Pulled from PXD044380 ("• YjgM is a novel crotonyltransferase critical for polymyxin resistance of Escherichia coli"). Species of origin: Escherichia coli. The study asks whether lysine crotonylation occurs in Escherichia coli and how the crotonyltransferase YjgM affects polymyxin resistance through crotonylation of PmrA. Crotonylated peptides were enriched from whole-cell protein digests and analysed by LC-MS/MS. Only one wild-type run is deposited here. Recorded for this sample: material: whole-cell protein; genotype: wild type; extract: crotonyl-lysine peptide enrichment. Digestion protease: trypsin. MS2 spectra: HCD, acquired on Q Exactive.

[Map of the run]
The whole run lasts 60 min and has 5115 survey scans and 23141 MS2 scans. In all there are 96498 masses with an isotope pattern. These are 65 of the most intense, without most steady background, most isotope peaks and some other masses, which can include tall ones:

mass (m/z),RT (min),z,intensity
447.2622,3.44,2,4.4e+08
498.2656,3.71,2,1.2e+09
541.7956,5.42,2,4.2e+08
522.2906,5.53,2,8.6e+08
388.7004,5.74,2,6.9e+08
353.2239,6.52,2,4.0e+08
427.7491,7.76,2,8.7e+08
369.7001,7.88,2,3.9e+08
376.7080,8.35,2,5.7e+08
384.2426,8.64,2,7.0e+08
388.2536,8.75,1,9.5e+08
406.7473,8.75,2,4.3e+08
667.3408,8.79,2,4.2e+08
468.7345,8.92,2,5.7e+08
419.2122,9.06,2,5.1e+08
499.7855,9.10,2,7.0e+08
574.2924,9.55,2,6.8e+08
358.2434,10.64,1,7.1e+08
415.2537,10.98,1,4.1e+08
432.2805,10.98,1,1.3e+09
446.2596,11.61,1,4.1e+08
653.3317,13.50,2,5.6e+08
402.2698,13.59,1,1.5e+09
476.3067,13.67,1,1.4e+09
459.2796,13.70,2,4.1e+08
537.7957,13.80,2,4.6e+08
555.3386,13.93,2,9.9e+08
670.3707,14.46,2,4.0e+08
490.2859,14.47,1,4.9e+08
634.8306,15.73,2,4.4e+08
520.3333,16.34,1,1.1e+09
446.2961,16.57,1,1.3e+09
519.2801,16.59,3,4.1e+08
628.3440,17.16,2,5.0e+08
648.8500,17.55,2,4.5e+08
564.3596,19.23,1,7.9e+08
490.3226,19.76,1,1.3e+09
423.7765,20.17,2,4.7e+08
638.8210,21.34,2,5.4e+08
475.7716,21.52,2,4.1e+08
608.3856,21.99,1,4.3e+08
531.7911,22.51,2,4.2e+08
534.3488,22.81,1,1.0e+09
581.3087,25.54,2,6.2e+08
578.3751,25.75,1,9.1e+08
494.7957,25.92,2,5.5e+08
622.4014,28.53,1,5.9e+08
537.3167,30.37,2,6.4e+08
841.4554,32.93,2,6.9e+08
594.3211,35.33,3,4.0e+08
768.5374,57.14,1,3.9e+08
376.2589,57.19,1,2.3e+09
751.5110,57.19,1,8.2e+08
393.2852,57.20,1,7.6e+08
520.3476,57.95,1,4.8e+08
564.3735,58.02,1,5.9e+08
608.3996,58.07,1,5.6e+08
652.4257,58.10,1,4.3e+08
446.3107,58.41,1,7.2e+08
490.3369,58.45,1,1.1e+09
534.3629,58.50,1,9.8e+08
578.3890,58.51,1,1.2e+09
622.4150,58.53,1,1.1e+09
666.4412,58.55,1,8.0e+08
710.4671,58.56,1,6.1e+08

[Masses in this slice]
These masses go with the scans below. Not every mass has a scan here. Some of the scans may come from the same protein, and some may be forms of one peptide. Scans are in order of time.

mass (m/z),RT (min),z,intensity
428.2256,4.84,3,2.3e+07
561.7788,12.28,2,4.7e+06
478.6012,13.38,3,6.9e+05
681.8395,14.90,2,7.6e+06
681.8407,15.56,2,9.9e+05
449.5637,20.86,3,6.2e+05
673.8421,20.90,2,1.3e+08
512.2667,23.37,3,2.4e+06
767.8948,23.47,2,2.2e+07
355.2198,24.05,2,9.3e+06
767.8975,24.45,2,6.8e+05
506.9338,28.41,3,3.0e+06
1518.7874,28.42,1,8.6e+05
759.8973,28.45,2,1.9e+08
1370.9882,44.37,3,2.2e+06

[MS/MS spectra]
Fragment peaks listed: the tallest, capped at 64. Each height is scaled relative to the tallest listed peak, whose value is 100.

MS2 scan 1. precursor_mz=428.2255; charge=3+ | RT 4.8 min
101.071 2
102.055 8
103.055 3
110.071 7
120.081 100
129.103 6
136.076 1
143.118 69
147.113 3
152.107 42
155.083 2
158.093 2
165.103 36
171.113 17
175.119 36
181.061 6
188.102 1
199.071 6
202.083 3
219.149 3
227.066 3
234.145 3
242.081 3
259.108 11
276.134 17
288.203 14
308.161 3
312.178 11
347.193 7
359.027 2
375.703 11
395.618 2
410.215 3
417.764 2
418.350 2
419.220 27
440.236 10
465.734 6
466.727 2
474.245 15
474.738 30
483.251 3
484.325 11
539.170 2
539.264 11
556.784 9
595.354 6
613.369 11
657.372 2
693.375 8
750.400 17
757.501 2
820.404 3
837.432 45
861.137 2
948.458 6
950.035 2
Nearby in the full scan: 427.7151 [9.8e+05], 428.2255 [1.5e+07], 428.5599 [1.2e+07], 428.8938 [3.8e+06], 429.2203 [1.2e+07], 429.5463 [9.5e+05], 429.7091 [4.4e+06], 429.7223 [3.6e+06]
Best hit: unknown

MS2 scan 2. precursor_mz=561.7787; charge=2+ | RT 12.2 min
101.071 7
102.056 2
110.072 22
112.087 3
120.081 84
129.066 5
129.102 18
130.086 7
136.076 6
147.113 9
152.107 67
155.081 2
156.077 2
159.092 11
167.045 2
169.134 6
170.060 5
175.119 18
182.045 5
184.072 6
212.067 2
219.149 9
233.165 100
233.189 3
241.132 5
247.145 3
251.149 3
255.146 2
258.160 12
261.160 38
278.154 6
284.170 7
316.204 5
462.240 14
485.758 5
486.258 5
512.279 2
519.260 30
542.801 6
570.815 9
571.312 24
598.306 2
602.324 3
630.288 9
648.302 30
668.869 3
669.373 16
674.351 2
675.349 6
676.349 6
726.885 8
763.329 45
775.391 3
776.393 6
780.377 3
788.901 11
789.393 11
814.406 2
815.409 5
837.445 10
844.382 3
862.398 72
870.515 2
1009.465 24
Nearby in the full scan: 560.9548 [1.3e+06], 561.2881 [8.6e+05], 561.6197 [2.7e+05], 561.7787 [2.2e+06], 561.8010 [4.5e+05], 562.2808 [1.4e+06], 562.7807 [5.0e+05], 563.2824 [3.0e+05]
Best hit: IFVDEGPSMK
Certainty: near certain
From: Large ribosomal subunit protein uL22 (rplV, P61177)
Identified fragments:
  102.056 Imm-E
  120.081 Imm-F
  129.102 y1-H2O
  130.086 y1-NH3
  147.113 y1
  155.081 internal-GP
  219.149 internal-FV-CO
  233.165 a2
  247.145 internal-FV
  261.160 b2
  278.154 y2
  462.240 y4
  519.260 y5
  630.288 y6-H2O
  648.302 y6
  763.329 y7
  844.382 y8-H2O
  862.398 y8
  1009.465 y9

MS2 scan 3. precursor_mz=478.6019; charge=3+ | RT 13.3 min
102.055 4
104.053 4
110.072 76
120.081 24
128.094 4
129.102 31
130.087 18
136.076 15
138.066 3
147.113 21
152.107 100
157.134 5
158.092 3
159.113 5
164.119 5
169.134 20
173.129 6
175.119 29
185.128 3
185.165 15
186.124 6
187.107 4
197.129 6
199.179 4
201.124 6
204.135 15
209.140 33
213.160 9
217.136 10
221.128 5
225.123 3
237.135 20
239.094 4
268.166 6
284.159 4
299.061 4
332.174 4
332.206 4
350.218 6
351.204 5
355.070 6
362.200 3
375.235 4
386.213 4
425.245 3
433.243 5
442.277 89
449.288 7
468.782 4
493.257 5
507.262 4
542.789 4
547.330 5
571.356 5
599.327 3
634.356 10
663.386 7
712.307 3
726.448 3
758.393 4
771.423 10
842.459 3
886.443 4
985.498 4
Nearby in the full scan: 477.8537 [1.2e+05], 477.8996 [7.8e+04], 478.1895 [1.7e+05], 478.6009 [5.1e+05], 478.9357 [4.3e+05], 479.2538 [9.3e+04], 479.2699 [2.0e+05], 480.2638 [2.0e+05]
Best hit: HVLVVDHSK(cr)FGK
Certainty: near certain
From: Deoxyribose operon repressor (deoR, P0ACK7)
Identified fragments:
  110.072 Imm-H
  120.081 Imm-F
  129.102 y1-H2O
  130.087 y1-NH3
  147.113 y1
  186.124 y2-H2O
  187.107 y2-NH3
  204.135 y2
  209.140 a2
  237.135 b2
  332.206 b3-H2O
  350.218 b3
  351.204 y3
  362.200 y9³⁺
  386.213 y6²⁺
  449.288 b4
  493.257 y8²⁺
  542.789 y9²⁺
  547.330 y4
  599.327 y10²⁺
  634.356 y5
  663.386 b6
  771.423 y6
  886.443 y7
  985.498 y8

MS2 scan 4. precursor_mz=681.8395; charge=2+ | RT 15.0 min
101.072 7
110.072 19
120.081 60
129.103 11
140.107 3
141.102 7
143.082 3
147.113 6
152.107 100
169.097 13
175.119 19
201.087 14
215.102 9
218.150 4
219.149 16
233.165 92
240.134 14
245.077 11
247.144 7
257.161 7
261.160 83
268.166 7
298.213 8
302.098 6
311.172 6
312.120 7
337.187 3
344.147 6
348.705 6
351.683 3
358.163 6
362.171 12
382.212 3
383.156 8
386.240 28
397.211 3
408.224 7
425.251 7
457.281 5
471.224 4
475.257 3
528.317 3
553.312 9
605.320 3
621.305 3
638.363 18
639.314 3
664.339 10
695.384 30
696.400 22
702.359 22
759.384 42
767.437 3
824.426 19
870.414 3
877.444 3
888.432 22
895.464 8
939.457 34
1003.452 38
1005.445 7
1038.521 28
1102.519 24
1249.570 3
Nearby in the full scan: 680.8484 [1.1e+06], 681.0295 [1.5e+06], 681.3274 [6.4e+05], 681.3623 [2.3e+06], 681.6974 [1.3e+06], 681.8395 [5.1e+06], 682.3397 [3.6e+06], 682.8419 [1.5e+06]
Relative to scan 2, the neutral mass is about 240.12 Da heavier. The peaks in common include scan 2's b2. Shifted by that mass: that scan's y4 to 702.359 (y5 here), y5 to 759.384 (y6 here), y6 to 888.432 (y7 here), y7 to 1003.452 (y8 here), y8 to 1102.519 (y9 here).
Best hit: IFVDEGPSM(ox)K(cr)R
Certainty: near certain
From: Large ribosomal subunit protein uL22 (rplV, P61177)
Identified fragments:
  120.081 Imm-F
  175.119 y1
  215.102 internal-VD
  219.149 internal-FV-CO
  233.165 a2
  245.077 internal-DE
  247.144 internal-FV
  261.160 b2
  302.098 internal-DEG
  344.147 internal-VDE
  351.683 y5²⁺
  362.171 internal-FVD
  475.257 b4
  638.363 y5-CH4SO
  695.384 y6-CH4SO
  702.359 y5
  759.384 y6
  824.426 y7-CH4SO
  870.414 y7-H2O
  888.432 y7
  939.457 y8-CH4SO
  1003.452 y8
  1038.521 y9-CH4SO
  1102.519 y9

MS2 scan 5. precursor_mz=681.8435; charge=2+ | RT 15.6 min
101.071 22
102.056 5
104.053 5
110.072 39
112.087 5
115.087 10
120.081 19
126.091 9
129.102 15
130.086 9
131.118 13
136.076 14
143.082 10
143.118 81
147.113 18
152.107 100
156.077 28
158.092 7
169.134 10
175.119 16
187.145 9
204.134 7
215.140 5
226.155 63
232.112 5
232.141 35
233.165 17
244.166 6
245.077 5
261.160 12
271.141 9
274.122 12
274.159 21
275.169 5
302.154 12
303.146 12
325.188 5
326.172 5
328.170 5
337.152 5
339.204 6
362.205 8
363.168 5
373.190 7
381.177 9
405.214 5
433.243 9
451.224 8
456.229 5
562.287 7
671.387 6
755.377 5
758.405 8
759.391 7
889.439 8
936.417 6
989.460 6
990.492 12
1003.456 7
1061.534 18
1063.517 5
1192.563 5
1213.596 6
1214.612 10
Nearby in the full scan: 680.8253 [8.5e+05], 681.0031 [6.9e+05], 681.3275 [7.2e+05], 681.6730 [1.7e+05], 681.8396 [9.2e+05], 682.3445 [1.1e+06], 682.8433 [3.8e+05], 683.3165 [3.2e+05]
The same precursor as scan 4. Recurring here: scan 4's b2, y1, y6 and y8.
Best hit: IFVDEGPSM(ox)K(cr)R
Certainty: very likely
From: Large ribosomal subunit protein uL22 (rplV, P61177)
Identified fragments:
  102.056 Imm-E
  104.053 Imm-M
  112.087 Imm-R-NH3
  120.081 Imm-F
  158.092 y1-NH3
  175.119 y1
  233.165 a2
  261.160 b2
  759.391 y6
  1003.456 y8

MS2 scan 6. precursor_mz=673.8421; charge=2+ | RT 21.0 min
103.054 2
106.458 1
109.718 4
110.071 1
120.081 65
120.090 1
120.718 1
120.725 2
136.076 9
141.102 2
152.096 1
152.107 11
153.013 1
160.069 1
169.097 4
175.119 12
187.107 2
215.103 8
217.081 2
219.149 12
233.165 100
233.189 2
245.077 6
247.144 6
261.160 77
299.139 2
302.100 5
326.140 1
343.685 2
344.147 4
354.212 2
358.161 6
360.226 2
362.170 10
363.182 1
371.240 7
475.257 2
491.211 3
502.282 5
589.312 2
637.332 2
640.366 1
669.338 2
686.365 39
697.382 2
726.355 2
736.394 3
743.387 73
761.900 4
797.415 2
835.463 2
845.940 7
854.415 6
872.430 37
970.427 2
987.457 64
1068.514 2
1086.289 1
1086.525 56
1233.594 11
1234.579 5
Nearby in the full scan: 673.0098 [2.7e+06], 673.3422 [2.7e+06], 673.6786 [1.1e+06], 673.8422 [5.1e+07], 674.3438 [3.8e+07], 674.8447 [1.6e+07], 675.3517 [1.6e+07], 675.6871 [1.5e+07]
Compared with scan 4, this peptide measures about 15.99 Da lighter. Shared peaks include that scan's b2, b4 and y1. Moved by the same mass, divided by the ion's charge: scan 4's y5 to 686.365, y5²⁺ to 343.685, y6 to 743.387, y7 to 872.430, y8 to 987.457.
Best hit: IFVDEGPSMK(cr)R
Certainty: near certain
From: Large ribosomal subunit protein uL22 (rplV, P61177)
Identified fragments:
  120.081 Imm-F
  175.119 y1
  187.107 internal-VD-CO
  215.103 internal-VD
  217.081 internal-DE-CO
  219.149 internal-FV-CO
  233.165 a2
  245.077 internal-DE
  247.144 internal-FV
  261.160 b2
  302.100 internal-DEG
  343.685 y5²⁺
  344.147 internal-VDE
  354.212 y2-NH3
  360.226 b3
  362.170 internal-FVD
  371.240 y2
  475.257 b4
  491.211 internal-FVDE
  502.282 y3
  589.312 y4
  669.338 y5-NH3
  686.365 y5
  726.355 y6-NH3
  743.387 y6
  854.415 y7-H2O
  872.430 y7
  970.427 y8-NH3
  987.457 y8
  1068.514 y9-H2O
  1086.525 y9
  1233.594 y10

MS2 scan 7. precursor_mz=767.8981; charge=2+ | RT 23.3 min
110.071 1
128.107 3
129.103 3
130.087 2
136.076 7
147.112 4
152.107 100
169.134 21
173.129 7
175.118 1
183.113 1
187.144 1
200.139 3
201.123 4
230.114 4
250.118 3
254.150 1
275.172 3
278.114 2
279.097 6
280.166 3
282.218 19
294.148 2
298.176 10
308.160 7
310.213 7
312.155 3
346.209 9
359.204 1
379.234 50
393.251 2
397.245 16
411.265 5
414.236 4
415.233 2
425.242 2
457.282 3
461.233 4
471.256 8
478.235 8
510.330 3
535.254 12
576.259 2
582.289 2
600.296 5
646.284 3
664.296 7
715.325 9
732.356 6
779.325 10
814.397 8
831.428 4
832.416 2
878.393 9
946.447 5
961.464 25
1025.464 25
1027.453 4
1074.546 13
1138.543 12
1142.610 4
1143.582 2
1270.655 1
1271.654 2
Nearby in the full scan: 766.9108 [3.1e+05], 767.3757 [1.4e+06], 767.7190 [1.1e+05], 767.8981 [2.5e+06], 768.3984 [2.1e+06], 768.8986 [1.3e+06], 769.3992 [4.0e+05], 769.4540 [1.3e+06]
Best hit: VTK(cr)IFVDEGPSM(ox)K
Certainty: near certain
From: Large ribosomal subunit protein uL22 (rplV, P61177)
Identified fragments:
  129.103 y1-H2O
  130.087 y1-NH3
  147.112 y1
  173.129 a2
  183.113 b2-H2O
  201.123 b2
  294.148 y2
  379.234 b3-H2O
  397.245 b3
  414.236 y4-CH4SO
  457.282 internal-K(cr)IF
  471.256 y5-CH4SO
  478.235 y4
  510.330 b4
  535.254 y5
  600.296 y6-CH4SO
  646.284 y6-H2O
  664.296 y6
  715.325 y7-CH4SO
  779.325 y7
  814.397 y8-CH4SO
  878.393 y8
  961.464 y9-CH4SO
  1025.464 y9
  1074.546 y10-CH4SO
  1138.543 y10

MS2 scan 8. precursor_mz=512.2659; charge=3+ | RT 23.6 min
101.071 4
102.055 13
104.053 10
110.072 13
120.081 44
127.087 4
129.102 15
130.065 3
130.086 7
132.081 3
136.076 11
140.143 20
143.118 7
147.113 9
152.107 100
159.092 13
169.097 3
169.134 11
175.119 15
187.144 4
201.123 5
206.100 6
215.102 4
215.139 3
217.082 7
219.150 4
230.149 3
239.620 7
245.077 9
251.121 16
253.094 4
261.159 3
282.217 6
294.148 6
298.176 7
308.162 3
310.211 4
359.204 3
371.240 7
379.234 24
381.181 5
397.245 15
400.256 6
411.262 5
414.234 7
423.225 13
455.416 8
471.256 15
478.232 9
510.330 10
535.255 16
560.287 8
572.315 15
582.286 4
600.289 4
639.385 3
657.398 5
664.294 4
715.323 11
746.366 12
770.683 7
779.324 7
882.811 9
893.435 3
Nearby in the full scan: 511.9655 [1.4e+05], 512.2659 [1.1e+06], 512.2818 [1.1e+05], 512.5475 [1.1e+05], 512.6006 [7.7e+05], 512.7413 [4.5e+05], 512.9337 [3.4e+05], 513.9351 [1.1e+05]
Same neutral mass as scan 7, at another charge and at about the same time. The peaks in common include that scan's b3, b4, y1, y2, y4, y5, y6 and y7.
Best hit: VTK(cr)IFVDEGPSM(ox)K
Certainty: near certain
From: Large ribosomal subunit protein uL22 (rplV, P61177)
Identified fragments:
  102.055 Imm-E
  104.053 Imm-M
  120.081 Imm-F
  129.102 y1-H2O
  130.086 y1-NH3
  147.113 y1
  201.123 b2
  230.149 y2-CH4SO
  239.620 y4²⁺
  294.148 y2
  379.234 b3-H2O
  381.181 y3
  397.245 b3
  411.262 internal-TK(cr)I
  414.234 y4-CH4SO
  471.256 y5-CH4SO
  478.232 y4
  510.330 b4
  535.255 y5
  639.385 b5-H2O
  657.398 b5
  664.294 y6
  715.323 y7-CH4SO
  779.324 y7

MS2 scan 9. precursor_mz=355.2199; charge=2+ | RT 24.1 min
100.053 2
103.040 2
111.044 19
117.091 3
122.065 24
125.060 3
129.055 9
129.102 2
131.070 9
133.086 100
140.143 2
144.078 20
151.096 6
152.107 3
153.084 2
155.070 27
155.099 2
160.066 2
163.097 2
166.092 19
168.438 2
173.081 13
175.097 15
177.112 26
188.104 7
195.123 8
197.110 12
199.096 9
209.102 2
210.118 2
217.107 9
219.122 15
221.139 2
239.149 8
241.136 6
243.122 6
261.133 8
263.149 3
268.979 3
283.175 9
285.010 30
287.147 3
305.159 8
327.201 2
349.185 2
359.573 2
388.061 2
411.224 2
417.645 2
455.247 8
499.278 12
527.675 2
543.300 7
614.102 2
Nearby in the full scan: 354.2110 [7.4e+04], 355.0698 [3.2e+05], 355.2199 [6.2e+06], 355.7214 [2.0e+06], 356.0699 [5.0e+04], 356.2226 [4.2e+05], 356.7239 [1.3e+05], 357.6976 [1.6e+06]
Best hit: unknown

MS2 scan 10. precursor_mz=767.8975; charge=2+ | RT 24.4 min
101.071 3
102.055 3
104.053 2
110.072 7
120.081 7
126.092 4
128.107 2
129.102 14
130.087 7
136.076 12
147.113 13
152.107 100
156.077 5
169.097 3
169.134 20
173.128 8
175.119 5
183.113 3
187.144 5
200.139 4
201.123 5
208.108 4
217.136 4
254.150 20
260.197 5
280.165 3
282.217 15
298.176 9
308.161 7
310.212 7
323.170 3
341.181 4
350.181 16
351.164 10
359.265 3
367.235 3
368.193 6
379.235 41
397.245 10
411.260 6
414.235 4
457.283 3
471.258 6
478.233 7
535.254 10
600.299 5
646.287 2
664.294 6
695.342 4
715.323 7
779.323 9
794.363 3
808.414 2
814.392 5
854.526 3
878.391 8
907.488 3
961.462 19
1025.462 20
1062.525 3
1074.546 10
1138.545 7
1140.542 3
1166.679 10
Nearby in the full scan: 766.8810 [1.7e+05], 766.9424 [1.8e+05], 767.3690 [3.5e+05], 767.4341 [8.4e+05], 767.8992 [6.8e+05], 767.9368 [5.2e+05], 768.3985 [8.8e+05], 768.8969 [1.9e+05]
Same precursor as scan 7. Recurring here: that scan's y1, y4, y5, y6, y7, y8, y9 and y10.
Best hit: VTK(cr)IFVDEGPSM(ox)K
Certainty: near certain
From: Large ribosomal subunit protein uL22 (rplV, P61177)
Identified fragments:
  102.055 Imm-E
  104.053 Imm-M
  120.081 Imm-F
  129.102 y1-H2O
  130.087 y1-NH3
  147.113 y1
  173.128 a2
  183.113 b2-H2O
  201.123 b2
  379.235 b3-H2O
  397.245 b3
  411.260 internal-TK(cr)I
  414.235 y4-CH4SO
  457.283 internal-K(cr)IF
  471.258 y5-CH4SO
  478.233 y4
  535.254 y5
  600.299 y6-CH4SO
  646.287 y6-H2O
  664.294 y6
  715.323 y7-CH4SO
  779.323 y7
  814.392 y8-CH4SO
  878.391 y8
  961.462 y9-CH4SO
  1025.462 y9
  1074.546 y10-CH4SO
  1138.545 y10

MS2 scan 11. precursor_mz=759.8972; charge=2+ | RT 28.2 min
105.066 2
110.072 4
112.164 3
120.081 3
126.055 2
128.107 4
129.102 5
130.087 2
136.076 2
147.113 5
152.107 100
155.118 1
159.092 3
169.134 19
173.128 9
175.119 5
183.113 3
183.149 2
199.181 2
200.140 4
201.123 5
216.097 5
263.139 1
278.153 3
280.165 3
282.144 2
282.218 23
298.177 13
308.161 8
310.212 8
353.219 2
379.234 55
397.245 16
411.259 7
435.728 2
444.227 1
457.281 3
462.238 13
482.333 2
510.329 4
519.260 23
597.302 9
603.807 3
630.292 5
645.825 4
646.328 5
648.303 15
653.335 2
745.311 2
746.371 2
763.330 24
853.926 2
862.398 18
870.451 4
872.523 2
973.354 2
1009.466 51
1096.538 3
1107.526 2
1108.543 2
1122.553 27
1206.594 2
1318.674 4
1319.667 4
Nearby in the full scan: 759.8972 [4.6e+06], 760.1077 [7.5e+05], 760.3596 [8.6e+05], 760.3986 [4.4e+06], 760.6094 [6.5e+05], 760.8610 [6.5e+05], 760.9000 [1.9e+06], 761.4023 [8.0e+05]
Against scan 8, the neutral mass is about 16.00 Da lighter. The peaks in common include scan 8's b2, b3, b4 and y1. Shifted by that mass: scan 8's y2 to 278.153, y4 to 462.238, y5 to 519.260, y6 to 648.303, y7 to 763.330.
Best hit: VTK(cr)IFVDEGPSMK
Certainty: near certain
From: Large ribosomal subunit protein uL22 (rplV, P61177)
Identified fragments:
  120.081 Imm-F
  129.102 y1-H2O
  130.087 y1-NH3
  147.113 y1
  173.128 a2
  183.113 b2-H2O
  201.123 b2
  278.153 y2
  280.165 internal-TK(cr)-H2O
  282.218 internal-K(cr)I-CO
  298.177 internal-TK(cr)
  310.212 internal-K(cr)I
  379.234 b3-H2O
  397.245 b3
  411.259 internal-TK(cr)I
  444.227 y4-H2O
  457.281 internal-K(cr)IF
  462.238 y4
  482.333 a4
  510.329 b4
  519.260 y5
  630.292 y6-H2O
  648.303 y6
  763.330 y7
  862.398 y8
  1009.466 y9
  1122.553 y10
  1318.674 y11
  1319.667 y11 M+1

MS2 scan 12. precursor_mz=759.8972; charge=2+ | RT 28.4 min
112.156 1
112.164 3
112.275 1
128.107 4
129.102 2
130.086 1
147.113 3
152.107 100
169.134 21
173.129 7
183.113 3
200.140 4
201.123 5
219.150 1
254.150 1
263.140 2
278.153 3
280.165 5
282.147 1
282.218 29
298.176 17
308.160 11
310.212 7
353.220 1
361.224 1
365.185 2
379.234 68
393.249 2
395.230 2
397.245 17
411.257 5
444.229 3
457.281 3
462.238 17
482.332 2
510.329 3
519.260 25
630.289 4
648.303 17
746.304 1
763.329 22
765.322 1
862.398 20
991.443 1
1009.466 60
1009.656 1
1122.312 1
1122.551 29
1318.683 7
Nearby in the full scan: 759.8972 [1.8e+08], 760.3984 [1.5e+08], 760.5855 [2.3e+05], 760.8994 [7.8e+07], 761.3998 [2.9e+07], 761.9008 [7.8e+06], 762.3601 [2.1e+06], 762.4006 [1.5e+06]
Same precursor as scan 11 and at about the same time. The peaks in common include scan 11's y4, y5, y6, y7, y8, y9, y10 and y11.
Best hit: VTK(cr)IFVDEGPSMK
Certainty: near certain
From: Large ribosomal subunit protein uL22 (rplV, P61177)
Identified fragments:
  129.102 y1-H2O
  130.086 y1-NH3
  147.113 y1
  173.129 a2
  183.113 b2-H2O
  201.123 b2
  278.153 y2
  280.165 internal-TK(cr)-H2O
  282.218 internal-K(cr)I-CO
  298.176 internal-TK(cr)
  310.212 internal-K(cr)I
  365.185 y3
  379.234 b3-H2O
  397.245 b3
  444.229 y4-H2O
  457.281 internal-K(cr)IF
  462.238 y4
  482.332 a4
  510.329 b4
  519.260 y5
  630.289 y6-H2O
  648.303 y6
  746.304 y7-NH3
  763.329 y7
  862.398 y8
  1009.466 y9
  1122.551 y10
  1318.683 y11

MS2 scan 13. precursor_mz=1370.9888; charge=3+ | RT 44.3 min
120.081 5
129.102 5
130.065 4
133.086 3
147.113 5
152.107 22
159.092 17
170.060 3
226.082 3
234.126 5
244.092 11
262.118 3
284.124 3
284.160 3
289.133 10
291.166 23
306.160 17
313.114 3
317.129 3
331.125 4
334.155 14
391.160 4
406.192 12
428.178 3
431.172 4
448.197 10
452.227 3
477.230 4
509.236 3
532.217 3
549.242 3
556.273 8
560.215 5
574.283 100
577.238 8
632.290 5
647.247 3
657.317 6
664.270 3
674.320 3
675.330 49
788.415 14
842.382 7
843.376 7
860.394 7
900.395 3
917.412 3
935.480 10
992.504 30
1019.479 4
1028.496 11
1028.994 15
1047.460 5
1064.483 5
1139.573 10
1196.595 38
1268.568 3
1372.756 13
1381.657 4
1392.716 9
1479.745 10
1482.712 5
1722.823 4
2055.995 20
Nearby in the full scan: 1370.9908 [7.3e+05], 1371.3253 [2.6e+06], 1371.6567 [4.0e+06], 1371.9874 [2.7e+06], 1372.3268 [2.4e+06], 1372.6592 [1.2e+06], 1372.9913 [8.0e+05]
Best hit: not identified

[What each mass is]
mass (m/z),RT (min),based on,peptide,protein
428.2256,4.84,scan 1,not assigned,-
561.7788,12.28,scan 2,IFVDEGPSMK,rplV
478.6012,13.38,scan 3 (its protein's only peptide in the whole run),HVLVVDHSK(cr)FGK,deoR (rests on one peptide)
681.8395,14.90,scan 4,IFVDEGPSM(ox)K(cr)R,rplV
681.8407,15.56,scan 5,IFVDEGPSM(ox)K(cr)R,rplV
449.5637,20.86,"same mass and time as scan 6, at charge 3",IFVDEGPSMK(cr)R,rplV
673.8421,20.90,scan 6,IFVDEGPSMK(cr)R,rplV
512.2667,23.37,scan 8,VTK(cr)IFVDEGPSM(ox)K,rplV
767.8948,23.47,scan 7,VTK(cr)IFVDEGPSM(ox)K,rplV
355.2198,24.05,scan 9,not assigned,-
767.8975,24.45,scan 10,VTK(cr)IFVDEGPSM(ox)K,rplV
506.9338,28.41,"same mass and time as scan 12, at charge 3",VTK(cr)IFVDEGPSMK,rplV
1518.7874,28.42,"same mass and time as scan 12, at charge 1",VTK(cr)IFVDEGPSMK,rplV
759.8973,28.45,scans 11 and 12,VTK(cr)IFVDEGPSMK,rplV
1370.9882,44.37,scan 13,not assigned,-

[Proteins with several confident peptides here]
- Scans 2, 4, 5, 6, 7, 8, 10, 11 and 12: 3 peptides of Large ribosomal subunit protein uL22 (rplV, P61177). These scans cover residues 71-84 of its 110 residues.